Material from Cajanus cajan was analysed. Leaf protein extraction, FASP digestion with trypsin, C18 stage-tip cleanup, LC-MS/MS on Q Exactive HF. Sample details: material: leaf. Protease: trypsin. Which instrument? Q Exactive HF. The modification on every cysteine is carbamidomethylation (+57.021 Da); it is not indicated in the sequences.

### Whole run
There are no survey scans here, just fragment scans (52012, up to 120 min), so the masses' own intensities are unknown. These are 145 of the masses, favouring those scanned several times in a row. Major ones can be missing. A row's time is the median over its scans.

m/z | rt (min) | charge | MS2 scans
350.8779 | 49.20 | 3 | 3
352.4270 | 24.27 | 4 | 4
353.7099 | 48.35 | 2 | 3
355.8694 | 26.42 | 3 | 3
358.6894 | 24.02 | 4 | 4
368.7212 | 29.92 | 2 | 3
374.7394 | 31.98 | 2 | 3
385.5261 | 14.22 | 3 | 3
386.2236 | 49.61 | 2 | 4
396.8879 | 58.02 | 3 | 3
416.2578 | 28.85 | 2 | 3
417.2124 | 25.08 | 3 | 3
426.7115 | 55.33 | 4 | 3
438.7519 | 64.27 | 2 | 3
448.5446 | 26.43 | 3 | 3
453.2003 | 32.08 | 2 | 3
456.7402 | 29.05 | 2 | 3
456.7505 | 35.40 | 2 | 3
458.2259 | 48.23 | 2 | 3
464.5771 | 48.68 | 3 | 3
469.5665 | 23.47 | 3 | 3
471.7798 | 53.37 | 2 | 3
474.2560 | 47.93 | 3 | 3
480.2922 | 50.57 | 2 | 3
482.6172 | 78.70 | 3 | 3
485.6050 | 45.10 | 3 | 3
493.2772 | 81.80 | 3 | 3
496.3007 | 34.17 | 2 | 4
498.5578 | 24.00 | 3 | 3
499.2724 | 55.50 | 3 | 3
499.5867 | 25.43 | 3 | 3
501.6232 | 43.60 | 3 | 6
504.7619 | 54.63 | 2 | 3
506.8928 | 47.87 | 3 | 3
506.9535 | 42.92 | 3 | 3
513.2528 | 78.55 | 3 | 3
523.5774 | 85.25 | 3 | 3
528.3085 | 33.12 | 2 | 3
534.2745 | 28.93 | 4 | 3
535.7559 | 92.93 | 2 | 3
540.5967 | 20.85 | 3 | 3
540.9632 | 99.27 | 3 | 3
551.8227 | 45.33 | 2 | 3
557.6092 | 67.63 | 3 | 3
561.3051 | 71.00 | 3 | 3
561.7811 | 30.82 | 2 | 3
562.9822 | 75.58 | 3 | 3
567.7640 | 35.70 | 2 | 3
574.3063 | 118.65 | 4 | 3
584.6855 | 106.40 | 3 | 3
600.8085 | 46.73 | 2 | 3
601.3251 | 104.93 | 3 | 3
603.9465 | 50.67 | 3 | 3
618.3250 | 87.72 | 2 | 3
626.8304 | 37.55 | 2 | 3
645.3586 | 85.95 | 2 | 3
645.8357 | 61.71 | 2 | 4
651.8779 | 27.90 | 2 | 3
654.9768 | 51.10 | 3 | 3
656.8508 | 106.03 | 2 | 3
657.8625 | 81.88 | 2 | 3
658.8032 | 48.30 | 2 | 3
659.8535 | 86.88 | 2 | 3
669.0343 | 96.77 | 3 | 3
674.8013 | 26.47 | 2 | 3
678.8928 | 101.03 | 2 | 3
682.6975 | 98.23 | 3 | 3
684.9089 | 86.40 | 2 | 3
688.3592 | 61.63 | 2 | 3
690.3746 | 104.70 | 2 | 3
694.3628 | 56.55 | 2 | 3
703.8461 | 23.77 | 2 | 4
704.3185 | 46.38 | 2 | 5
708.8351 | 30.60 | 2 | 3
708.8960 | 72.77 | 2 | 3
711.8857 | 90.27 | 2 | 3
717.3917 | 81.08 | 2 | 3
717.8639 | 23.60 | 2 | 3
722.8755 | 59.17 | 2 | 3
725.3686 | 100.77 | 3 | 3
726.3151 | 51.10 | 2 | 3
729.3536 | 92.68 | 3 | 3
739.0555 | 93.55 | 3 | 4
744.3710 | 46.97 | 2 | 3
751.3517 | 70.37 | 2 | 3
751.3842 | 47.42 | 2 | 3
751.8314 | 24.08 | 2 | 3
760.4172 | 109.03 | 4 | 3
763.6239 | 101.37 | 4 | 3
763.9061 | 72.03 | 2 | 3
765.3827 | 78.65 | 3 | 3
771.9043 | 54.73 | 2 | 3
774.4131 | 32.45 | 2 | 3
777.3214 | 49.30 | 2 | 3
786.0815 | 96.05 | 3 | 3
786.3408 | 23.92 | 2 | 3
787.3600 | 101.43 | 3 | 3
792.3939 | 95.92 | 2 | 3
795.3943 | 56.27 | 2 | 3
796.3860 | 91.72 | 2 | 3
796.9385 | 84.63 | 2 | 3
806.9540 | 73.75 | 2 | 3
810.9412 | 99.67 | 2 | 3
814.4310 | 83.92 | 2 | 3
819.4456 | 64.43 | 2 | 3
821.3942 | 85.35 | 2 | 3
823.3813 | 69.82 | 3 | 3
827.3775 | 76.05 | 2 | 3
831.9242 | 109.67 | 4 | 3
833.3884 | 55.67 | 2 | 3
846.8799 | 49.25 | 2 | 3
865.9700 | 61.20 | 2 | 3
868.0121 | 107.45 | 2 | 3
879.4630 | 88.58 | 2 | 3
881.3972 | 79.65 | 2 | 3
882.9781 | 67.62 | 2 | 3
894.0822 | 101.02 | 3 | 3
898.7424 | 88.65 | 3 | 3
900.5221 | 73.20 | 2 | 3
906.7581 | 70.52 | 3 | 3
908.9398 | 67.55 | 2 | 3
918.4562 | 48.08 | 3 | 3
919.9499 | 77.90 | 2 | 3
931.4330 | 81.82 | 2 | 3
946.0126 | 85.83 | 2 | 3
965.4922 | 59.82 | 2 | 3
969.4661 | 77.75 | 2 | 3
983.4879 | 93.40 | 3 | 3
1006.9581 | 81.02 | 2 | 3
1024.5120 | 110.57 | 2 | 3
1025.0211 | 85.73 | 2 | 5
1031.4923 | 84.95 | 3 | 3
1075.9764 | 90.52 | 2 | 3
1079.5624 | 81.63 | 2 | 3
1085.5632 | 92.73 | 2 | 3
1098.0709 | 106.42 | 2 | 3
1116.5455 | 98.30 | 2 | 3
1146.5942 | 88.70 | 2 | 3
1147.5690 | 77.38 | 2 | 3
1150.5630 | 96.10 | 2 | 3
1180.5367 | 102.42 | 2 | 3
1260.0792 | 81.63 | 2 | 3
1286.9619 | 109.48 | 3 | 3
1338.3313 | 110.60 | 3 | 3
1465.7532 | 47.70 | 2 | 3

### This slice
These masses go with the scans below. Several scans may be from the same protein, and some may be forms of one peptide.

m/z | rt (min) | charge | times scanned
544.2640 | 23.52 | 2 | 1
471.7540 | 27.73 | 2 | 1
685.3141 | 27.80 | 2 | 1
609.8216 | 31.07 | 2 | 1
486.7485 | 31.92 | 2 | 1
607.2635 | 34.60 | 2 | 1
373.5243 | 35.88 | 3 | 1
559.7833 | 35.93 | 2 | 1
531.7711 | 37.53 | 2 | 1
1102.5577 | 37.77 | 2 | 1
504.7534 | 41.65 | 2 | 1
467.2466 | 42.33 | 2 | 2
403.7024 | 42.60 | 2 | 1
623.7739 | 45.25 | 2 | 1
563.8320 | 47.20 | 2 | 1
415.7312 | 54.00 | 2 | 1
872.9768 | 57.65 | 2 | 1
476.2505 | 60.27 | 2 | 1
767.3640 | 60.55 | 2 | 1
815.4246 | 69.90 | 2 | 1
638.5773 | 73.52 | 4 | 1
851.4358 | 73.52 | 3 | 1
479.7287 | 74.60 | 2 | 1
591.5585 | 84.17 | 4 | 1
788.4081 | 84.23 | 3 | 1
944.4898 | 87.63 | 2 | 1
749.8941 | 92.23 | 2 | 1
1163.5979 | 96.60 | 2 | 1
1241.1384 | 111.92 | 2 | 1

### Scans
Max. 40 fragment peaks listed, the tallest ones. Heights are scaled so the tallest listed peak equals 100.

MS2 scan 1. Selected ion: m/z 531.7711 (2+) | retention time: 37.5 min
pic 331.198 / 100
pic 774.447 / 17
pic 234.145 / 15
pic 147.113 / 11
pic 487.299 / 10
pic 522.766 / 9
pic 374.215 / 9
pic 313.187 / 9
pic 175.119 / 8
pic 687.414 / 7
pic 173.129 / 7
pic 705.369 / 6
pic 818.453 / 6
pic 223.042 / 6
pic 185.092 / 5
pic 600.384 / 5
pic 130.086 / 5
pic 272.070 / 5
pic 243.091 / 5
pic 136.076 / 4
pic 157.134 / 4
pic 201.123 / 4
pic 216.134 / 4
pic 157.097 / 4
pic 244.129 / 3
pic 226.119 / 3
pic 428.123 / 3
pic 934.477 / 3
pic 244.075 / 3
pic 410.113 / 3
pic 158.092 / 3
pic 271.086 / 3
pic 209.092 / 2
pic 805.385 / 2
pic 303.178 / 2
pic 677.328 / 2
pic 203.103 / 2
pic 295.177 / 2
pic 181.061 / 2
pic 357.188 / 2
Proposed sequence: QCSSLLAQR
Estimated probability: 0.99
From: Abscisic acid receptor PYR1 (KK1_015457, A0A151SYY8)
Identified fragments: 158.092 [y1-NH3]; 175.119 [y1]; 271.086 [b2-H2O]; 272.070 [b2-NH3]; 303.178 [y2]; 313.187 [int. LAQ]; 357.188 [y3-NH3]; 374.215 [y3]; 487.299 [y4]; 522.766 [p-H2O²⁺]; 600.384 [y5]; 687.414 [y6]; 774.447 [y7]; 934.477 [y8]

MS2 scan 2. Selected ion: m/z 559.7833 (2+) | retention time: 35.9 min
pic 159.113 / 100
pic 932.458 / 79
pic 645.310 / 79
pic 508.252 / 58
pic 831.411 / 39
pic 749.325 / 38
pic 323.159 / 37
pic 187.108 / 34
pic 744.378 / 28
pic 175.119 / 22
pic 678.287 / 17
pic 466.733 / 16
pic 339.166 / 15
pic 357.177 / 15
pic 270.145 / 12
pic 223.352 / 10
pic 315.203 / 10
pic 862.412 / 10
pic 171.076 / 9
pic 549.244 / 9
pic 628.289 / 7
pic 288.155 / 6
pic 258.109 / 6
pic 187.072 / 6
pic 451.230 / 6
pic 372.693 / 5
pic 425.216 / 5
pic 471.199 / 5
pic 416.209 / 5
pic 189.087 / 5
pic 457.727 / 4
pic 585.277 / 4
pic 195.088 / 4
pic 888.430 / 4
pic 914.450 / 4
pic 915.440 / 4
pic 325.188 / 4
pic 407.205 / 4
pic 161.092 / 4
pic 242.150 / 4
Proposed sequence: unidentified

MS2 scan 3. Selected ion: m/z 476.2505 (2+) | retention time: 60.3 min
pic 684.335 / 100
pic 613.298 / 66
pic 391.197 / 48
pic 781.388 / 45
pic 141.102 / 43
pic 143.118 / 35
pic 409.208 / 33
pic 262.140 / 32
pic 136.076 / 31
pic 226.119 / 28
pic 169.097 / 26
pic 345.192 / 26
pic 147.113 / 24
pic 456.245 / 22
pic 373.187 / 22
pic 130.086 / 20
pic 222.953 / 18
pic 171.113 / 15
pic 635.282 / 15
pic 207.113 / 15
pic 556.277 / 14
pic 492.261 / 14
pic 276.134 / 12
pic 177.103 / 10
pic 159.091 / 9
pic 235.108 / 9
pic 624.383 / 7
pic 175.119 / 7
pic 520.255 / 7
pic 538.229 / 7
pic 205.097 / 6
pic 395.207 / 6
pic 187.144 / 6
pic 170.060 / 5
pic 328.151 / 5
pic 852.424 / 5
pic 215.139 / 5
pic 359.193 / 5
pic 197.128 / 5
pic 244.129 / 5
Proposed sequence: VAPAGFFDK
Estimated probability: 0.99
From: Sugar phosphate transporter domain-containing protein (KK1_036576, A0A151RHD8)
Identified fragments: 130.086 [y1-NH3]; 141.102 [int. AP-CO]; 143.118 [a2]; 147.113 [y1]; 169.097 [int. AP]; 171.113 [b2]; 177.103 [int. GF-CO]; 205.097 [int. GF]; 226.119 [int. PAG]; 244.129 [y2-H2O]; 262.140 [y2]; 276.134 [int. AGF]; 373.187 [int. PAGF]; 391.197 [y7²⁺]; 409.208 [y3]; 520.255 [int. PAGFF]; 556.277 [y4]; 613.298 [y5]; 635.282 [int. PAGFFD]; 684.335 [y6]; 781.388 [y7]; 852.424 [y8]

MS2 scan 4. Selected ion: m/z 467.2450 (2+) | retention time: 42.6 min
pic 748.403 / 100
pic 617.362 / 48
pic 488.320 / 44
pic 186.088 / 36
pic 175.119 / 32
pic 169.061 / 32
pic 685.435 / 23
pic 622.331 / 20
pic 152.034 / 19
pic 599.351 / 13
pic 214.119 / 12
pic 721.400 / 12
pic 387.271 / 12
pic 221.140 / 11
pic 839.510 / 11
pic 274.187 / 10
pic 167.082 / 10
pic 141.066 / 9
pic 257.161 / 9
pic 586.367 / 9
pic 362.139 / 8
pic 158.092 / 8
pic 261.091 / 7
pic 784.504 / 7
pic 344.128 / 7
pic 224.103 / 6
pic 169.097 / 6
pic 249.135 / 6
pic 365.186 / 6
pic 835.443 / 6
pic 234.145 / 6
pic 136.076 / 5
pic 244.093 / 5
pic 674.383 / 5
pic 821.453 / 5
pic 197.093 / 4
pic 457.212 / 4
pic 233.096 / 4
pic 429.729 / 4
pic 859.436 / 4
Proposed sequence: GQMETLVR
Estimated probability: 0.99
From: Mitochondrial carnitine/acylcarnitine carrier-like protein (KK1_015451, A0A151SYW4)
Identified fragments: 158.092 [a2]; 169.061 [b2-NH3]; 175.119 [y1]; 186.088 [b2]; 233.096 [int. ME-CO]; 257.161 [y2-NH3]; 261.091 [int. ME]; 274.187 [y2]; 344.128 [int. MET-H2O]; 362.139 [int. MET]; 387.271 [y3]; 429.729 [y7-H2O²⁺]; 488.320 [y4]; 599.351 [y5-H2O]; 617.362 [y5]; 748.403 [y6]; 859.436 [y7-NH3]

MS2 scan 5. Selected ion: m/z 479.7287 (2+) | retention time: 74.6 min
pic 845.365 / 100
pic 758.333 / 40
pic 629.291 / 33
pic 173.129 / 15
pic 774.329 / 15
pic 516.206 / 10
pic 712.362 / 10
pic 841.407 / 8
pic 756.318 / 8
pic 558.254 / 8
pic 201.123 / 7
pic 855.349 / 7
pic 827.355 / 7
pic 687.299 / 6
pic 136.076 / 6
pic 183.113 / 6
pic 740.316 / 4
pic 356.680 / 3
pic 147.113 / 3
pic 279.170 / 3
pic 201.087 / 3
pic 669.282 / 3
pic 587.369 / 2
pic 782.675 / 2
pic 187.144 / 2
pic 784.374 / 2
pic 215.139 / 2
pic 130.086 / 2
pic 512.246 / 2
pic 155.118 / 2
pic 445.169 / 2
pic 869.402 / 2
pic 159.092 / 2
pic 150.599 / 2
Proposed sequence: unknown

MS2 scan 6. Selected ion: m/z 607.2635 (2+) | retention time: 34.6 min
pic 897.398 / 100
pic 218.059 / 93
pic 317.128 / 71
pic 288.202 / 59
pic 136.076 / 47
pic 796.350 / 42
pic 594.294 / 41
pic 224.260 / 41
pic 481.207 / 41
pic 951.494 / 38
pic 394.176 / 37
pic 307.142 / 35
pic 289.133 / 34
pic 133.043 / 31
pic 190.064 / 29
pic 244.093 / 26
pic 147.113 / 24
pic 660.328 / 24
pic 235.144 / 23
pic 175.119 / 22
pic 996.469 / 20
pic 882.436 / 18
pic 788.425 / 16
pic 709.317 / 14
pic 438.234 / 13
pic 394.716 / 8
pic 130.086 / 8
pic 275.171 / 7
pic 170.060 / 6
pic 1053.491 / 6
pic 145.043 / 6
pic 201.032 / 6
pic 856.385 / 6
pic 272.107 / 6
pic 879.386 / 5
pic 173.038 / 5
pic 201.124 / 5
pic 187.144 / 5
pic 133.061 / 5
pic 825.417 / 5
Proposed sequence: CGVTSDLSSCK
Estimated probability: 0.99
From: Bifunctional inhibitor/plant lipid transfer protein/seed storage helical domain-containing protein (KK1_002650, A0A151SNT2)
Identified fragments: 130.086 [y1-NH3]; 133.043 [a1]; 147.113 [y1]; 190.064 [a2]; 201.124 [int. VT]; 218.059 [b2]; 289.133 [a3]; 307.142 [y2]; 317.128 [b3]; 394.176 [y3]; 481.207 [y4]; 594.294 [y5]; 709.317 [y6]; 796.350 [y7]; 879.386 [y8-H2O]; 897.398 [y8]; 996.469 [y9]; 1053.491 [y10]

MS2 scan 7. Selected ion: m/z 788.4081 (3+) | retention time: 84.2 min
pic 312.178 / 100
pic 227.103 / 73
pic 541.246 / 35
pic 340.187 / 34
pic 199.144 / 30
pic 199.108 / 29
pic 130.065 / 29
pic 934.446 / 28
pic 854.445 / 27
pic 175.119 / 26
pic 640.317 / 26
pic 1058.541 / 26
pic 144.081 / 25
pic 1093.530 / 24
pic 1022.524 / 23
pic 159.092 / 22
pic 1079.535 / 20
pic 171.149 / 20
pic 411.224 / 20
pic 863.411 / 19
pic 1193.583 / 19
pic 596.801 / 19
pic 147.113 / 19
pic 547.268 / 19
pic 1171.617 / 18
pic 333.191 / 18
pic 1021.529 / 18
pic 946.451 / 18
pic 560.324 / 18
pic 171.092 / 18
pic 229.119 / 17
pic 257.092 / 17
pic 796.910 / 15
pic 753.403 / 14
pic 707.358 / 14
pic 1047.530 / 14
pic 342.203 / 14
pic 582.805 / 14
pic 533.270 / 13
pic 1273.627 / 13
Proposed sequence: LDLLDDDRHVIGFTIVGGDHR
Estimated probability: 0.99
From: Abscisic acid receptor PYR1 (KK1_015457, A0A151SYY8)
Identified fragments: 175.119 [y1]; 229.119 [b2]; 312.178 [y2]; 342.203 [b3]; 541.246 [y5]; 547.268 [b9²⁺]; 596.801 [b10²⁺]; 640.317 [y6]; 753.403 [y7]; 796.910 [b14-H2O²⁺]; 854.445 [y8]; 946.451 [y17-NH3²⁺]; 1058.541 [y10]; 1093.530 [b9]; 1171.617 [y11]

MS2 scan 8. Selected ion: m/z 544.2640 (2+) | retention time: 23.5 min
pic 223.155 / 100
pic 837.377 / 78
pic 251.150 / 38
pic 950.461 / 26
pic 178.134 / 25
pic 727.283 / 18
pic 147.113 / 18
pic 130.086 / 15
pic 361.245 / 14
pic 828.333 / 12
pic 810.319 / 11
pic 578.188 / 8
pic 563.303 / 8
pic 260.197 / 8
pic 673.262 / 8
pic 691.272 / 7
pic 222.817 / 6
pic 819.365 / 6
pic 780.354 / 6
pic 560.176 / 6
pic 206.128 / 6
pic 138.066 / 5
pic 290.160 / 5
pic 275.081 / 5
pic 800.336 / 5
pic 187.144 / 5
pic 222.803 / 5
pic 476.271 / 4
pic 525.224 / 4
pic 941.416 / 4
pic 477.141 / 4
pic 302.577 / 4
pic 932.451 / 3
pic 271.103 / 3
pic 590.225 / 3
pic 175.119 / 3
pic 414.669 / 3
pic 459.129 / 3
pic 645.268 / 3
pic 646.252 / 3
Proposed sequence: HIGGCSDTLK
Estimated probability: 0.99
From: Glutaredoxin domain-containing protein (KK1_035721, A0A151RK49)
Identified fragments: 130.086 [y1-NH3]; 147.113 [y1]; 223.155 [a2]; 251.150 [b2]; 260.197 [y2]; 275.081 [int. GGC]; 290.160 [b3-H2O]; 361.245 [y3]; 414.669 [b8²⁺]; 476.271 [y4]; 525.224 [b5]; 563.303 [y5]; 727.283 [b7]; 780.354 [y7]; 800.336 [a8]; 810.319 [b8-H2O]; 819.365 [y8-H2O]; 828.333 [b8]; 837.377 [y8]; 932.451 [y9-H2O]; 941.416 [b9]; 950.461 [y9]

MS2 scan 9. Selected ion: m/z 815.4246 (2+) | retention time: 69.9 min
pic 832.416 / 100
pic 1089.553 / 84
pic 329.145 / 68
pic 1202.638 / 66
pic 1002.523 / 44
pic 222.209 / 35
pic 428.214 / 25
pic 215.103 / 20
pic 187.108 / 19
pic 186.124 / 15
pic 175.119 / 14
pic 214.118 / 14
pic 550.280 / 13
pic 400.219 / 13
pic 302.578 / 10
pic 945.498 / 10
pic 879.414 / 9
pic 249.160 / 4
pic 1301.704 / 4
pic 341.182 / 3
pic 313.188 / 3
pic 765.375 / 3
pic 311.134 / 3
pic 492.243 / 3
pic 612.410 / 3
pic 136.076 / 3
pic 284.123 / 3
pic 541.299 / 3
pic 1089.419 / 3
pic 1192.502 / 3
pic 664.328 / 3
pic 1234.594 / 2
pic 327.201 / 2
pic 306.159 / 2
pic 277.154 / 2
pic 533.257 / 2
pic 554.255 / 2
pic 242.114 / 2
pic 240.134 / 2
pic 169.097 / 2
Proposed sequence: DVNVISGLPAATSTER
Estimated probability: 0.99
From: a variant or close relative of Abscisic acid receptor PYR1 (KK1_015457, A0A151SYY8)
Identified fragments: 169.097 [int. PA]; 175.119 [y1]; 186.124 [int. VN-CO]; 187.108 [a2]; 214.118 [int. VN]; 215.103 [b2]; 240.134 [int. PAA]; 311.134 [b3-H2O]; 313.188 [int. VNV]; 327.201 [int. NVI]; 329.145 [b3]; 341.182 [int. PAAT]; 400.219 [a4]; 428.214 [b4]; 492.243 [y4]; 541.299 [b5]; 664.328 [y6]; 832.416 [y8]; 945.498 [y9]; 1002.523 [y10]; 1089.553 [y11]; 1202.638 [y12]; 1301.704 [y13]

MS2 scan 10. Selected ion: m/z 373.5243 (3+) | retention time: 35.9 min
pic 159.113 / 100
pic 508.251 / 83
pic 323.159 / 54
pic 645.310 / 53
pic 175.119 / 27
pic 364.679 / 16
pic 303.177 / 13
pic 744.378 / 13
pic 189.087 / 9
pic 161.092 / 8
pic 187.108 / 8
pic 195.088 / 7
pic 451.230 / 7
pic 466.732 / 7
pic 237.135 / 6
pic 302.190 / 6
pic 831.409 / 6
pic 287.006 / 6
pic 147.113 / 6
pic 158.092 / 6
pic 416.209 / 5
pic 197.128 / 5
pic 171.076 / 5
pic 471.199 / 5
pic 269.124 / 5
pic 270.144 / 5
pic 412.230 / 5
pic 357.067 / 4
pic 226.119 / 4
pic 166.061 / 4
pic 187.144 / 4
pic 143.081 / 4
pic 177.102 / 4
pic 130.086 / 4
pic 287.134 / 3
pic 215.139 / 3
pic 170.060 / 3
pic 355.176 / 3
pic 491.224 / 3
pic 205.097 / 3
Proposed sequence: none found

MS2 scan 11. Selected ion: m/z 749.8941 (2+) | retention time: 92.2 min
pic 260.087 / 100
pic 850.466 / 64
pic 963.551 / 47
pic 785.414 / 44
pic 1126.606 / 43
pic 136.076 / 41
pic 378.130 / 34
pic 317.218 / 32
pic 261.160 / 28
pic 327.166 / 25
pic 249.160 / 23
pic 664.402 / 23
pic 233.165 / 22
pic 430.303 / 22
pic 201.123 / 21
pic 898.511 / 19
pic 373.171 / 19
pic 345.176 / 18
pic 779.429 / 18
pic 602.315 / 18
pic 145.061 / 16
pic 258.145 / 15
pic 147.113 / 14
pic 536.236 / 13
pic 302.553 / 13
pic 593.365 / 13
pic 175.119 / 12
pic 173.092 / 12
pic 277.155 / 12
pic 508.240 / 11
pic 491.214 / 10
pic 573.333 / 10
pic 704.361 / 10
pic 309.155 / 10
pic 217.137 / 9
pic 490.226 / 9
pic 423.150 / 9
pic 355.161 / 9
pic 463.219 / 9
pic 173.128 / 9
Proposed sequence: SGDLYIADAYLGLK
Estimated probability: 0.99
From: Strictosidine synthase 1 (KK1_032056, A0A151RUX1)
Identified fragments: 136.076 [imm Y]; 145.061 [b2]; 147.113 [y1]; 249.160 [int. LY-CO]; 260.087 [b3]; 277.155 [int. LY]; 317.218 [y3]; 345.176 [a4]; 355.161 [b4-H2O]; 373.171 [b4]; 430.303 [y4]; 463.219 [int. YIAD]; 508.240 [a5]; 536.236 [b5]; 593.365 [y5]; 664.402 [y6]; 779.429 [y7]; 850.466 [y8]; 963.551 [y9]; 1126.606 [y10]

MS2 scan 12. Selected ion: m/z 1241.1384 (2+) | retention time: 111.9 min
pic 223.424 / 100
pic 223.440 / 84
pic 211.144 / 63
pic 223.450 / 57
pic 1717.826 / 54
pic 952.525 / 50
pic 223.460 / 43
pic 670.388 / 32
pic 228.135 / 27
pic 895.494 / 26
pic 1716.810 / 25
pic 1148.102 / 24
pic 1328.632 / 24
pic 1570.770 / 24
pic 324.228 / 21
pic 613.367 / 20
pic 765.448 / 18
Proposed sequence: LNVDPLIFELDEMGPQGPQLQK
Estimated probability: 0.90
From: Glutaredoxin domain-containing protein (KK1_035721, A0A151RK49)
Identified fragments: 228.135 [b2]; 324.228 [int. PLI]; 613.367 [y5]; 670.388 [y6]; 765.448 [b7]; 895.494 [y8]; 952.525 [y9]; 1716.810 [y15]

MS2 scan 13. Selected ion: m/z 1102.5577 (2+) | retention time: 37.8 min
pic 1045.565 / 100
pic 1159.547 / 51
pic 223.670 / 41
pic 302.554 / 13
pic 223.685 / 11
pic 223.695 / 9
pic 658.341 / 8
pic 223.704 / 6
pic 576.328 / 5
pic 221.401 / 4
Proposed sequence: unassigned

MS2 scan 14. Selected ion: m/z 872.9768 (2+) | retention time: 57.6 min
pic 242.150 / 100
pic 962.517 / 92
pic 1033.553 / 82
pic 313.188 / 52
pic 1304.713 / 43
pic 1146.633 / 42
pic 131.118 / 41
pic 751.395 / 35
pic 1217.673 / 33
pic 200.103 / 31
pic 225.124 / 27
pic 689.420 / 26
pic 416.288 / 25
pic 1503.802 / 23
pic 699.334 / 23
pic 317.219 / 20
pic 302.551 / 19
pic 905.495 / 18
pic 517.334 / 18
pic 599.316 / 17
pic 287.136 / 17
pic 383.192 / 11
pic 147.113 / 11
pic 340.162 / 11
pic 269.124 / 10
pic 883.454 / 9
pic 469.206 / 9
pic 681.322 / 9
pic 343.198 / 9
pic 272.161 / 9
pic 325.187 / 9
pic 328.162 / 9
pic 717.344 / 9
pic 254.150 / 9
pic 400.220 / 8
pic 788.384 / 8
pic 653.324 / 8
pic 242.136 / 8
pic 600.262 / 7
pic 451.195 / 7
Proposed sequence: LQAQSALAGSETATVAVK
Estimated probability: 0.99
From: Mitochondrial carnitine/acylcarnitine carrier-like protein (KK1_015451, A0A151SYW4)
Identified fragments: 147.113 [y1]; 200.103 [int. QA]; 225.124 [b2-NH3]; 242.150 [b2]; 254.150 [int. SAL-H2O]; 269.124 [int. AQS-H2O]; 272.161 [int. SAL]; 287.136 [int. AQS]; 313.188 [b3]; 317.219 [y3]; 328.162 [int. QAQ]; 343.198 [int. SALA]; 400.220 [int. QSAL]; 416.288 [y4]; 517.334 [y5]; 599.316 [b6]; 689.420 [y7]; 905.495 [y9]; 962.517 [y10]; 1033.553 [y11]; 1146.633 [y12]; 1217.673 [y13]; 1304.713 [y14]; 1503.802 [y16]

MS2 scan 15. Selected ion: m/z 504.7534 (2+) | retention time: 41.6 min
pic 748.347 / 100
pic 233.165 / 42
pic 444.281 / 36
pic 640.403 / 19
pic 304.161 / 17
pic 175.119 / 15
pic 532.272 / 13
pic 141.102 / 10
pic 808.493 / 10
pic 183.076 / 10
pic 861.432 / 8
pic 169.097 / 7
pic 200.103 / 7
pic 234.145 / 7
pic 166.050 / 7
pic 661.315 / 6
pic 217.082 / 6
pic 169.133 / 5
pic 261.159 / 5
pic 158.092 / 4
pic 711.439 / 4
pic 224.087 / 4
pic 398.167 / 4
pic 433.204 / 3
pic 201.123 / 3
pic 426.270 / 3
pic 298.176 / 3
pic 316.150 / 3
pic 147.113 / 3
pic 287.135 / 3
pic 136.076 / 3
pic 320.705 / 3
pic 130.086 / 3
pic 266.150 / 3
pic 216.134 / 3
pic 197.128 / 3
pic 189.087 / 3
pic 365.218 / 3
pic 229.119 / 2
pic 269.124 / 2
Proposed sequence: FISEVEER
Estimated probability: 0.99
From: Strictosidine synthase 1 (KK1_032056, A0A151RUX1)
Identified fragments: 158.092 [y1-NH3]; 175.119 [y1]; 189.087 [int. SE-CO]; 201.123 [int. IS]; 217.082 [int. SE]; 229.119 [int. EV]; 233.165 [a2]; 261.159 [b2]; 287.135 [y2-NH3]; 304.161 [y2]; 316.150 [int. SEV]; 433.204 [y3]; 532.272 [y4]; 661.315 [y5]; 748.347 [y6]; 861.432 [y7]
Apparently also in the isolation window: AQPAPVPLSK (2+, m/z 504.30): 147.113 [y1]; 200.103 [b2]; 234.145 [y2]; 444.281 [y4]; 640.403 [y6]; 711.439 [y7]; 808.493 [y8]

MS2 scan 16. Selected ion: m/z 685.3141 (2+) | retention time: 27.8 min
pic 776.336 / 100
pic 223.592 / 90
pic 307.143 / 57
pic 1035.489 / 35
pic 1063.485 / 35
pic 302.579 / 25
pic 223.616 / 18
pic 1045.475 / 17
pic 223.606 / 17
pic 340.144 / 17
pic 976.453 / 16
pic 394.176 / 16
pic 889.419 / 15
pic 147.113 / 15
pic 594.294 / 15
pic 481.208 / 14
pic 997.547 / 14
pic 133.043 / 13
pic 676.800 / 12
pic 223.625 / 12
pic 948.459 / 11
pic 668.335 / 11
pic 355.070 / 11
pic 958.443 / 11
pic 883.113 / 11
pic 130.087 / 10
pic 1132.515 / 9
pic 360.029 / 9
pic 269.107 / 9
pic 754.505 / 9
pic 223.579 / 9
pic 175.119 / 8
Relative to scan 6, this peptide measures about 156.10 Da heavier. Shared peaks include that scan's y1, y2, y3, y4 and y5.
Proposed sequence: RCGVTSDLSSCK
Estimated probability: 0.90
From: Bifunctional inhibitor/plant lipid transfer protein/seed storage helical domain-containing protein (KK1_002650, A0A151SNT2)
Identified fragments: 130.087 [y1-NH3]; 133.043 [imm C(cam)]; 147.113 [y1]; 307.143 [y2]; 394.176 [y3]; 481.208 [y4]; 594.294 [y5]; 676.800 [p-NH3²⁺]; 776.336 [b7]; 889.419 [b8]; 948.459 [a9]; 958.443 [b9-H2O]; 976.453 [b9]; 1035.489 [a10]; 1045.475 [b10-H2O]; 1063.485 [b10]

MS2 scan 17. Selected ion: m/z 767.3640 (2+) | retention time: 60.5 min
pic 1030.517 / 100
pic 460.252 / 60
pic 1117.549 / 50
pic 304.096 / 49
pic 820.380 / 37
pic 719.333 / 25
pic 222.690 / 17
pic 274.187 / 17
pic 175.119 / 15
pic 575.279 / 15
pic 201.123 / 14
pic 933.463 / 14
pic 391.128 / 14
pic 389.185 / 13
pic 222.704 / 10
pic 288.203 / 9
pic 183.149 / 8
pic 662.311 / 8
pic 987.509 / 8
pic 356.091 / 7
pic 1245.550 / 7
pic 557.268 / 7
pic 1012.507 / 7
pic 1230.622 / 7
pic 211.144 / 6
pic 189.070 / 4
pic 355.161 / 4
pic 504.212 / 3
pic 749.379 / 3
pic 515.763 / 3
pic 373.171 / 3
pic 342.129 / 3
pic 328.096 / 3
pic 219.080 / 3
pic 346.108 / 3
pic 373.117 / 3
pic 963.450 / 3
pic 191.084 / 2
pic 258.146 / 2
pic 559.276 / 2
Proposed sequence: unassigned

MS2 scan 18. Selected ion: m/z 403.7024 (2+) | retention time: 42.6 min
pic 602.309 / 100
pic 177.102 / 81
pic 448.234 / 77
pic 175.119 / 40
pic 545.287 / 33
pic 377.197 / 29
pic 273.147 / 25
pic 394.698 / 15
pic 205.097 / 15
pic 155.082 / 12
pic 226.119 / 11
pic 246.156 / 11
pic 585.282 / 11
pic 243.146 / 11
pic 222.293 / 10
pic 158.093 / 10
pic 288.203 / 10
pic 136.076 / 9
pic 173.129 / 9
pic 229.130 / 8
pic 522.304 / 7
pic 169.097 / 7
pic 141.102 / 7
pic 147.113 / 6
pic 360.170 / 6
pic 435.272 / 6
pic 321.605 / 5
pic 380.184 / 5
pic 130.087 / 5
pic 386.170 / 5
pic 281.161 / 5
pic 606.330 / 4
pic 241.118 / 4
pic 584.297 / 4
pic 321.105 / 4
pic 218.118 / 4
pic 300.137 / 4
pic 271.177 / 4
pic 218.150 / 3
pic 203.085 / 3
Proposed sequence: GFGPAMAR
Estimated probability: 0.99
From: Mitochondrial carnitine/acylcarnitine carrier-like protein (KK1_015451, A0A151SYW4)
Identified fragments: 141.102 [int. PA-CO]; 155.082 [int. GP]; 158.093 [y1-NH3]; 169.097 [int. PA]; 175.119 [y1]; 177.102 [a2]; 203.085 [int. AM]; 205.097 [b2]; 226.119 [int. GPA]; 229.130 [y2-NH3]; 246.156 [y2]; 273.147 [y5²⁺]; 300.137 [int. PAM]; 360.170 [y3-NH3]; 377.197 [y3]; 394.698 [p-H2O²⁺]; 448.234 [y4]; 545.287 [y5]; 585.282 [y6-NH3]; 602.309 [y6]

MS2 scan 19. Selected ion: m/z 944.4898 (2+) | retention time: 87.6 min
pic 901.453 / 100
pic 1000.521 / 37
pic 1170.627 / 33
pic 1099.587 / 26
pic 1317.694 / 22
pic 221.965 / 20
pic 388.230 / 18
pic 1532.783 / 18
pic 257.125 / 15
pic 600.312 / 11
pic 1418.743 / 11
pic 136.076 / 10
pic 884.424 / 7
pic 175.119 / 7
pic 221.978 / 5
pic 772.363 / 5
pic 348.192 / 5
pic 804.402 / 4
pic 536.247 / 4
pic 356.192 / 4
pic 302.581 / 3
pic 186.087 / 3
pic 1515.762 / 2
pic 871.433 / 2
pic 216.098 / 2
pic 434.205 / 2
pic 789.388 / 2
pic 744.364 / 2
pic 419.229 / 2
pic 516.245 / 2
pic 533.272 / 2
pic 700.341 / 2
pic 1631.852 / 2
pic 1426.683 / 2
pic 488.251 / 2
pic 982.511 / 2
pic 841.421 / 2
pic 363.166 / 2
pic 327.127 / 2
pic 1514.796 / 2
Proposed sequence: AGQVNTFAVVPGFPDNVR
Estimated probability: 0.99
From: Strictosidine synthase 1 (KK1_032056, A0A151RUX1)
Identified fragments: 175.119 [y1]; 186.087 [int. GQ]; 216.098 [int. NT]; 257.125 [b3]; 327.127 [int. PDN]; 356.192 [b4]; 363.166 [int. NTF]; 388.230 [y3]; 419.229 [int. TFAV]; 434.205 [int. NTFA]; 600.312 [y5]; 700.341 [b7-H2O]; 772.363 [b8-NH3]; 789.388 [b8]; 804.402 [y7]; 871.433 [b9-NH3]; 884.424 [y8-NH3]; 901.453 [y8]; 982.511 [y9-H2O]; 1000.521 [y9]; 1099.587 [y10]; 1170.627 [y11]; 1317.694 [y12]; 1418.743 [y13]; 1515.762 [y14-NH3]; 1532.783 [y14]; 1631.852 [y15]

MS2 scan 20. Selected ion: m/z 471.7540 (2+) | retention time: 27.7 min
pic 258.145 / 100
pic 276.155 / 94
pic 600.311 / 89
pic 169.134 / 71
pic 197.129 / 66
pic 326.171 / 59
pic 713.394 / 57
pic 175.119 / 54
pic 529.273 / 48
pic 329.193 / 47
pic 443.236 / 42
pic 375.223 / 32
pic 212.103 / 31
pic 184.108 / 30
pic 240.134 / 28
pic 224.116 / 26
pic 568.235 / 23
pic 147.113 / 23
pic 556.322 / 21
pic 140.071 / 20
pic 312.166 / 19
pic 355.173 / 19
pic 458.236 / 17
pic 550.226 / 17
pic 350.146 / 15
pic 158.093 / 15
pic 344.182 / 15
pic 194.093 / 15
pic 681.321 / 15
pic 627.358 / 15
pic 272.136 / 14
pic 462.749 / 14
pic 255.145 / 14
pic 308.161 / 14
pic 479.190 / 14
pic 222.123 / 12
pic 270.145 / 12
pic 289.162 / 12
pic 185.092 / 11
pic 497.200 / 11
Proposed sequence: QTIAAEGPR
Estimated probability: 0.99
From: Mitochondrial carnitine/acylcarnitine carrier-like protein (KK1_015451, A0A151SYW4)
Identified fragments: 158.093 [y1-NH3]; 175.119 [y1]; 212.103 [b2-H2O]; 255.145 [y2-NH3]; 312.166 [y3-NH3]; 326.171 [b3-NH3]; 329.193 [y3]; 458.236 [y4]; 462.749 [p-H2O²⁺]; 529.273 [y5]; 600.311 [y6]; 713.394 [y7]

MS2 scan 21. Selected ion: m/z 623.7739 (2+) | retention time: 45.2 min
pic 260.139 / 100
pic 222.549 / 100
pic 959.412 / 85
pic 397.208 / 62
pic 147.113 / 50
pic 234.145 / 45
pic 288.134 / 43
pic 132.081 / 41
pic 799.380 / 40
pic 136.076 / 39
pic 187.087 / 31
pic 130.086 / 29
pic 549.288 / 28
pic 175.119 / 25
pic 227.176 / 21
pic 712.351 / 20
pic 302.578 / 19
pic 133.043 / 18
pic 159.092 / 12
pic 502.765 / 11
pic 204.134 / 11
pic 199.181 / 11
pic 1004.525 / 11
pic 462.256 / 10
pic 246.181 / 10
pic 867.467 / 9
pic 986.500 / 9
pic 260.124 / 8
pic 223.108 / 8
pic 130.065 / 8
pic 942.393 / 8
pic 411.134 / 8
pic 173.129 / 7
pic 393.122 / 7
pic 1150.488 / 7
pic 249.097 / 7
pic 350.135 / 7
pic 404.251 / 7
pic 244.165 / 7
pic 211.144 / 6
Proposed sequence: TWCSYSSEVK
Estimated probability: 0.99
From: Glutaredoxin domain-containing protein (KK1_035721, A0A151RK49)
Identified fragments: 130.086 [y1-NH3]; 133.043 [imm C(cam)]; 136.076 [imm Y]; 147.113 [y1]; 159.092 [imm W]; 246.181 [y2]; 260.139 [a2]; 288.134 [b2]; 393.122 [int. CSY-H2O]; 411.134 [int. CSY]; 462.256 [y4]; 549.288 [y5]; 712.351 [y6]; 799.380 [y7]; 942.393 [y8-NH3]; 959.412 [y8]

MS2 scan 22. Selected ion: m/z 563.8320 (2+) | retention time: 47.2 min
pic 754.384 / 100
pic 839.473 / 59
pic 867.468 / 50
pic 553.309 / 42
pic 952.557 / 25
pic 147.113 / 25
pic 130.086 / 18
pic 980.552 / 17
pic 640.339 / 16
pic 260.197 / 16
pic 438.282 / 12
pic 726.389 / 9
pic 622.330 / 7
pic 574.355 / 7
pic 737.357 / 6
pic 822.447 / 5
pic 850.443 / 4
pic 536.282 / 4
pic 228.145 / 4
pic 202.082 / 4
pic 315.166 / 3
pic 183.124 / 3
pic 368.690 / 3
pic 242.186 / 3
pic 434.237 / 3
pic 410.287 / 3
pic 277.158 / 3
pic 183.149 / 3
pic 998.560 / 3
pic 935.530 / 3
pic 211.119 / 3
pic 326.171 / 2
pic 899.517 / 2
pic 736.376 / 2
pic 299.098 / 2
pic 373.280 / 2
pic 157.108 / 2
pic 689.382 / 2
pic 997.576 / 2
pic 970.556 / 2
Proposed sequence: RAPIDSNLLK
Estimated probability: 0.99
From: Sugar phosphate transporter domain-containing protein (KK1_036576, A0A151RHD8)
Identified fragments: 130.086 [y1-NH3]; 147.113 [y1]; 202.082 [int. SN]; 211.119 [b2-NH3]; 228.145 [b2]; 242.186 [y2-H2O]; 260.197 [y2]; 277.158 [b5²⁺]; 315.166 [int. SNL]; 326.171 [int. PID]; 368.690 [b7-H2O²⁺]; 373.280 [y3]; 410.287 [a4]; 434.237 [b8²⁺]; 438.282 [b4]; 536.282 [b5-NH3]; 553.309 [b5]; 574.355 [y5]; 622.330 [b6-H2O]; 640.339 [b6]; 689.382 [y6]; 726.389 [a7]; 736.376 [b7-H2O]; 737.357 [b7-NH3]; 754.384 [b7]; 839.473 [a8]; 850.443 [b8-NH3]; 867.468 [b8]; 899.517 [y8]; 952.557 [a9]; 970.556 [y9]; 980.552 [b9]

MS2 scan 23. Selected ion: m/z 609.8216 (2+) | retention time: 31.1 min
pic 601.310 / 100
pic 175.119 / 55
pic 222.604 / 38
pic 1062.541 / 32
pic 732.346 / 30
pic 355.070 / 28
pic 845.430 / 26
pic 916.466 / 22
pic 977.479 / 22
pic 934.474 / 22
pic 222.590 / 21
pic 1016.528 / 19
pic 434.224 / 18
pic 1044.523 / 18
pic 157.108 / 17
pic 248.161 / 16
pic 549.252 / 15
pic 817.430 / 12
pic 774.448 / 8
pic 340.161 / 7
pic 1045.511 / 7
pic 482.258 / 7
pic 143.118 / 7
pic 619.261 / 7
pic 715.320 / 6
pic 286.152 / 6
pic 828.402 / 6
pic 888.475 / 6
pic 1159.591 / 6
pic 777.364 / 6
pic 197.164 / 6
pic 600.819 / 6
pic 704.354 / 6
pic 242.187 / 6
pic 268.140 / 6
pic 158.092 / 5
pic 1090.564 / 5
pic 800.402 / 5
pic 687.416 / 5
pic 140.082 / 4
Compared with scan 1, the neutral mass is about 156.10 Da heavier. Recurring here: that scan's y1, y6, y7 and y8.
Proposed sequence: RQCSSLLAQR
Estimated probability: 0.99
From: Abscisic acid receptor PYR1 (KK1_015457, A0A151SYY8)
Identified fragments: 157.108 [y1-H2O]; 158.092 [y1-NH3]; 175.119 [y1]; 268.140 [b2-NH3]; 286.152 [y2-NH3]; 600.819 [p-H2O²⁺]; 601.310 [p-NH3²⁺]; 619.261 [b5]; 687.416 [y6]; 704.354 [a6]; 715.320 [b6-NH3]; 732.346 [b6]; 774.448 [y7]; 817.430 [a7]; 828.402 [b7-NH3]; 845.430 [b7]; 888.475 [a8]; 916.466 [b8]; 934.474 [y8]; 1016.528 [a9]; 1044.523 [b9]; 1045.511 [y9-NH3]; 1062.541 [y9]

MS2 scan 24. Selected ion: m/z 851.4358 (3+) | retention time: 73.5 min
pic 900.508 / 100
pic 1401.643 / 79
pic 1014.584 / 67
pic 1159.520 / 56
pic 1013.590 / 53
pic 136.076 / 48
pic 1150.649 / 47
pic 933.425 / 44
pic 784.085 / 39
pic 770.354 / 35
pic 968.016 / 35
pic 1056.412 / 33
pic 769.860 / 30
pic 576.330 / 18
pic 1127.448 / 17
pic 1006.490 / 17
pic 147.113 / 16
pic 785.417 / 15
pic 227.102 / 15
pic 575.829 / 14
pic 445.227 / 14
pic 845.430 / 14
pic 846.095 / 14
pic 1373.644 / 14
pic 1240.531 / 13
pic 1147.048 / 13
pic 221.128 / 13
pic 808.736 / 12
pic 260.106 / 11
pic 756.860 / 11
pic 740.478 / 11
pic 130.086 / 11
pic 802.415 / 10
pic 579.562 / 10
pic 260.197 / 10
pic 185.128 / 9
Proposed sequence: SDCVRPFAPELEHICGRPLGLK isolated at M+1
Estimated probability: 0.90
From: Strictosidine synthase 1 (KK1_032056, A0A151RUX1)
Identified fragments: 130.086 [y1-NH3]; 147.113 [y1]; 227.102 [int. PE]; 260.106 [int. CV]; 260.197 [y2]; 575.829 [y10²⁺]; 576.330 [y10²⁺+i]; 740.478 [y7]; 769.860 [b13²⁺]; 845.430 [p-NH3³⁺]; 900.508 [y8]; 933.425 [b8]; 1013.590 [y9]; 1150.649 [y10]; 1159.520 [b10]; 1373.644 [a12]; 1401.643 [b12]

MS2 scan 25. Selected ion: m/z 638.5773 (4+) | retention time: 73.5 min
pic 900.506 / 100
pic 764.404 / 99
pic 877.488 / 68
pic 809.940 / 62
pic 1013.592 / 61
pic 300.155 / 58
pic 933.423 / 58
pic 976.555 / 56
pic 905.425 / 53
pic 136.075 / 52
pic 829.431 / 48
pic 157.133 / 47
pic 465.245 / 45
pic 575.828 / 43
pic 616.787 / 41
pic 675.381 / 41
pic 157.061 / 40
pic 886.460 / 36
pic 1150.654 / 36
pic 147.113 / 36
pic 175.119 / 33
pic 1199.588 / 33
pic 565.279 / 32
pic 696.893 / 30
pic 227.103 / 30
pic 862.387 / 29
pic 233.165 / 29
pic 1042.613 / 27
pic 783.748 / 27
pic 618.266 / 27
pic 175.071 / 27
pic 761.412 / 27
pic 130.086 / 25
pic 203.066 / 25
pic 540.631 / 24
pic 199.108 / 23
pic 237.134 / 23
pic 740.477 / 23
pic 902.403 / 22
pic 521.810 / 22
Proposed sequence: SDCVRPFAPELEHICGRPLGLK
Estimated probability: 0.99
From: Strictosidine synthase 1 (KK1_032056, A0A151RUX1)
Identified fragments: 130.086 [y1-NH3]; 147.113 [y1]; 175.071 [a2]; 203.066 [b2]; 575.828 [y10²⁺]; 618.266 [b5]; 696.893 [y12²⁺]; 740.477 [y7]; 761.412 [y13²⁺]; 783.748 [y20³⁺]; 809.940 [y14²⁺]; 862.387 [b7]; 900.506 [y8]; 905.425 [a8]; 933.423 [b8]; 1013.592 [y9]; 1150.654 [y10]

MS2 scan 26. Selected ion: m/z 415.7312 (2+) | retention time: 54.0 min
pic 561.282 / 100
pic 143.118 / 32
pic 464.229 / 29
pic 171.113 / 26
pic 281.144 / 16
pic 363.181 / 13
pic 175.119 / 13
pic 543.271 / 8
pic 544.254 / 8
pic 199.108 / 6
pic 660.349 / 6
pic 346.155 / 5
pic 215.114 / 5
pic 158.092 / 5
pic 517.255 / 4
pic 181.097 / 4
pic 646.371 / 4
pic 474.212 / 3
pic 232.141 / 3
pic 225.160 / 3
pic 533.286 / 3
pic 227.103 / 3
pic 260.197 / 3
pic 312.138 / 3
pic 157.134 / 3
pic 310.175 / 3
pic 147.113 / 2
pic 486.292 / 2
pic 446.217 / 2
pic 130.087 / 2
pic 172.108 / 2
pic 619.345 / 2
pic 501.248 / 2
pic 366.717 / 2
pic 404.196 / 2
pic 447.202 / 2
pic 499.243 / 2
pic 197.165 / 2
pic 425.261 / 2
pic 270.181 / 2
Proposed sequence: GLVPTMGR
Estimated probability: 0.99
From: Mitochondrial carnitine/acylcarnitine carrier-like protein (KK1_015451, A0A151SYW4)
Identified fragments: 143.118 [a2]; 158.092 [y1-NH3]; 171.113 [b2]; 175.119 [y1]; 181.097 [int. PT-H2O]; 199.108 [int. PT]; 215.114 [y2-NH3]; 232.141 [y2]; 270.181 [b3]; 281.144 [y5²⁺]; 346.155 [y3-NH3]; 363.181 [y3]; 446.217 [y4-H2O]; 447.202 [y4-NH3]; 464.229 [y4]; 543.271 [y5-H2O]; 544.254 [y5-NH3]; 561.282 [y5]; 660.349 [y6]

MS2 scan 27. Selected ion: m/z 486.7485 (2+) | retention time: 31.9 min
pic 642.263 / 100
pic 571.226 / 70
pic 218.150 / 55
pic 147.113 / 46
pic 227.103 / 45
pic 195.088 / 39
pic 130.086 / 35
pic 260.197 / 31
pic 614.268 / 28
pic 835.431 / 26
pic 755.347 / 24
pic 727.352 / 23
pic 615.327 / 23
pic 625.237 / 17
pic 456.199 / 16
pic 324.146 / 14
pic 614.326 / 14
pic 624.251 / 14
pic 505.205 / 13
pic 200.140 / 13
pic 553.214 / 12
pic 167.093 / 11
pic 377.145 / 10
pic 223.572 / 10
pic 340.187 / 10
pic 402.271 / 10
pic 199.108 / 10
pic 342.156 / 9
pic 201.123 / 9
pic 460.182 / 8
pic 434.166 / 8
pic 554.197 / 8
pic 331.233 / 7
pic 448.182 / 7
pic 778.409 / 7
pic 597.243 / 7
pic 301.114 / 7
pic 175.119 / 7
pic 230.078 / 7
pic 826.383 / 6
Proposed sequence: HGFNDAIAK
Estimated probability: 0.99
From: Sugar phosphate transporter domain-containing protein (KK1_036576, A0A151RHD8)
Identified fragments: 130.086 [y1-NH3]; 147.113 [y1]; 167.093 [a2]; 195.088 [b2]; 200.140 [y2-H2O]; 201.123 [y2-NH3]; 218.150 [y2]; 230.078 [int. ND]; 301.114 [int. NDA]; 324.146 [b3-H2O]; 331.233 [y3]; 342.156 [b3]; 377.145 [int. FND]; 402.271 [y4]; 434.166 [int. GFND]; 448.182 [int. FNDA]; 456.199 [b4]; 553.214 [b5-H2O]; 554.197 [b5-NH3]; 571.226 [b5]; 614.268 [a6]; 624.251 [b6-H2O]; 625.237 [b6-NH3]; 642.263 [b6]; 727.352 [a7]; 755.347 [b7]; 778.409 [y7]; 826.383 [b8]; 835.431 [y8]

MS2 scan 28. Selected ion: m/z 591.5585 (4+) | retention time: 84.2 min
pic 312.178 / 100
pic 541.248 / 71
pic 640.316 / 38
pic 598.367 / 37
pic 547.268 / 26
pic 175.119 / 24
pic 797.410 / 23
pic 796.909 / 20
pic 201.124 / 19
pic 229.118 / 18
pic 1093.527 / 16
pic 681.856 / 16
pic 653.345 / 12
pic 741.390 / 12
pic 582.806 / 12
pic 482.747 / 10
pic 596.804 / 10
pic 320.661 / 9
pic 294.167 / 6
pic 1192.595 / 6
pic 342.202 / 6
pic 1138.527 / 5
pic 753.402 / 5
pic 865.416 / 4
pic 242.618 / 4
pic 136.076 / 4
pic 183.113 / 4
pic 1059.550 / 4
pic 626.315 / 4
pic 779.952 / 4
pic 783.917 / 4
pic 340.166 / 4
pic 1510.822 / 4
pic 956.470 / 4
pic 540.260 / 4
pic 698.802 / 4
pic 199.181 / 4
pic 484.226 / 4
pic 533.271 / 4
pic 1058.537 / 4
Same neutral mass as scan 7, at another charge and at about the same time. The peaks in common include scan 7's b9²⁺, b10²⁺, y1, y2, y5, y6, y7 and y10.
Proposed sequence: LDLLDDDRHVIGFTIVGGDHR
Estimated probability: 0.99
From: Abscisic acid receptor PYR1 (KK1_015457, A0A151SYY8)
Identified fragments: 175.119 [y1]; 201.124 [a2]; 229.118 [b2]; 242.618 [y4²⁺]; 294.167 [y2-H2O]; 312.178 [y2]; 320.661 [y6²⁺]; 342.202 [b3]; 484.226 [y4]; 541.248 [y5]; 547.268 [b9²⁺]; 596.804 [b10²⁺]; 640.316 [y6]; 653.345 [b11²⁺]; 681.856 [b12²⁺]; 753.402 [y7]; 796.909 [b14-H2O²⁺]; 797.410 [b14-H2O²⁺+i]; 956.470 [b8]; 1058.537 [y10]; 1059.550 [y19-NH3²⁺]; 1093.527 [b9]; 1192.595 [b10]

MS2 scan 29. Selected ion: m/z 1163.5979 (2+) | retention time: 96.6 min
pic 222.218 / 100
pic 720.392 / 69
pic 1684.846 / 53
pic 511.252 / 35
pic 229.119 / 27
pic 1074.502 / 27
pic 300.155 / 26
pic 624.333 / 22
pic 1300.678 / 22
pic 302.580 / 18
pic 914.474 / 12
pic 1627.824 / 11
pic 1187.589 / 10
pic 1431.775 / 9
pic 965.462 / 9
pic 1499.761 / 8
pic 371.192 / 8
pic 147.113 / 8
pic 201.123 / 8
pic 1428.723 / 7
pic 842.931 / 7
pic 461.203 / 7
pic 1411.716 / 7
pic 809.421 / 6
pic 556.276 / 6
Proposed sequence: DLAAGTIGGAAQLICGHPFDTIK
Estimated probability: 0.99
From: Mitochondrial carnitine/acylcarnitine carrier-like protein (KK1_015451, A0A151SYW4)
Identified fragments: 147.113 [y1]; 201.123 [a2]; 229.119 [b2]; 300.155 [b3]; 371.192 [b4]; 461.203 [int. PFDT]; 511.252 [b6-H2O]; 624.333 [b7-H2O]; 720.392 [y6]; 809.421 [b10-H2O]; 842.931 [y16²⁺]; 914.474 [y8]; 1074.502 [y9]; 1187.589 [y10]; 1300.678 [y11]; 1411.716 [y12-NH3]; 1428.723 [y12]; 1499.761 [y13]; 1627.824 [y15]; 1684.846 [y16]

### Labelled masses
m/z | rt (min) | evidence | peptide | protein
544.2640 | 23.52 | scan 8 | HIGGCSDTLK | Glutaredoxin domain-containing protein (A0A151RK49)
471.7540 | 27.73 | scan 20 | QTIAAEGPR | Mitochondrial carnitine/acylcarnitine carrier-like protein (A0A151SYW4)
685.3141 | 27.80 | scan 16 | RCGVTSDLSSCK | Bifunctional inhibitor/plant lipid transfer protein/seed storage helical domain-containing protein (A0A151SNT2)
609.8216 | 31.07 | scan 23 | RQCSSLLAQR | Abscisic acid receptor PYR1 (A0A151SYY8)
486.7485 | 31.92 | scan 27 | HGFNDAIAK | Sugar phosphate transporter domain-containing protein (A0A151RHD8)
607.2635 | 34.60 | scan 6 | CGVTSDLSSCK | Bifunctional inhibitor/plant lipid transfer protein/seed storage helical domain-containing protein (A0A151SNT2)
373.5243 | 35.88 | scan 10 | unlabelled | -
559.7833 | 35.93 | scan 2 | unlabelled | -
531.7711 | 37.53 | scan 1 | QCSSLLAQR | Abscisic acid receptor PYR1 (A0A151SYY8)
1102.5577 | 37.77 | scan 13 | unlabelled | -
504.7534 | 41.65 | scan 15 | FISEVEER | Strictosidine synthase 1 (A0A151RUX1)
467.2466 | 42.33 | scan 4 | GQMETLVR | Mitochondrial carnitine/acylcarnitine carrier-like protein (A0A151SYW4)
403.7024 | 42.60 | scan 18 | GFGPAMAR | Mitochondrial carnitine/acylcarnitine carrier-like protein (A0A151SYW4)
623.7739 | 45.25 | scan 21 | TWCSYSSEVK | Glutaredoxin domain-containing protein (A0A151RK49)
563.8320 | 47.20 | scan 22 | RAPIDSNLLK | Sugar phosphate transporter domain-containing protein (A0A151RHD8)
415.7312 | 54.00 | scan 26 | GLVPTMGR | Mitochondrial carnitine/acylcarnitine carrier-like protein (A0A151SYW4)
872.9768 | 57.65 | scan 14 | LQAQSALAGSETATVAVK | Mitochondrial carnitine/acylcarnitine carrier-like protein (A0A151SYW4)
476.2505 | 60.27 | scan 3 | VAPAGFFDK | Sugar phosphate transporter domain-containing protein (A0A151RHD8)
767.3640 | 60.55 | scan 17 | unlabelled | -
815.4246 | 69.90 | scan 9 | DVNVISGLPAATSTER | a variant or close relative of Abscisic acid receptor PYR1 (A0A151SYY8)
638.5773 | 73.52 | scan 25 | SDCVRPFAPELEHICGRPLGLK | Strictosidine synthase 1 (A0A151RUX1)
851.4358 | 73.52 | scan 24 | SDCVRPFAPELEHICGRPLGLK isolated at M+1 | Strictosidine synthase 1 (A0A151RUX1)
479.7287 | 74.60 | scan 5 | unlabelled | -
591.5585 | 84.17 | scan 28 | LDLLDDDRHVIGFTIVGGDHR | Abscisic acid receptor PYR1 (A0A151SYY8)
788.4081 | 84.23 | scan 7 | LDLLDDDRHVIGFTIVGGDHR | Abscisic acid receptor PYR1 (A0A151SYY8)
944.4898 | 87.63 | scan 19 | AGQVNTFAVVPGFPDNVR | Strictosidine synthase 1 (A0A151RUX1)
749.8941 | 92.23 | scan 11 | SGDLYIADAYLGLK | Strictosidine synthase 1 (A0A151RUX1)
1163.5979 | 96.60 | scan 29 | DLAAGTIGGAAQLICGHPFDTIK | Mitochondrial carnitine/acylcarnitine carrier-like protein (A0A151SYW4)
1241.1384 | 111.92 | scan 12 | LNVDPLIFELDEMGPQGPQLQK | Glutaredoxin domain-containing protein (A0A151RK49)

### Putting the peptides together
- Scans 1, 7, 9, 23 and 28: 4 peptides of Abscisic acid receptor PYR1 (KK1_015457, A0A151SYY8) or of its close relatives.
- Scans 3, 22 and 27: 3 peptides of Sugar phosphate transporter domain-containing protein (KK1_036576, A0A151RHD8). These scans cover residues 85-93, 153-162 and 299-307 of its 428 residues.
- Scans 4, 14, 18, 20, 26 and 29: 6 peptides of Mitochondrial carnitine/acylcarnitine carrier-like protein (KK1_015451, A0A151SYW4). These scans cover residues 7-29, 55-63, 88-95, 132-149, 173-180 and 270-277 of its 297 residues.
- Scans 6 and 16: 2 peptides of Bifunctional inhibitor/plant lipid transfer protein/seed storage helical domain-containing protein (KK1_002650, A0A151SNT2). These scans cover residues 90-101 of its 146 residues.
- Scans 8, 12 and 21: 3 peptides of Glutaredoxin domain-containing protein (KK1_035721, A0A151RK49). These scans cover residues 83-92, 98-119 and 139-148 of its 169 residues.
- Scans 11, 15, 19, 24 and 25: 4 peptides of Strictosidine synthase 1 (KK1_032056, A0A151RUX1). These scans cover residues 92-113, 118-131, 246-263 and 341-348 of its 367 residues.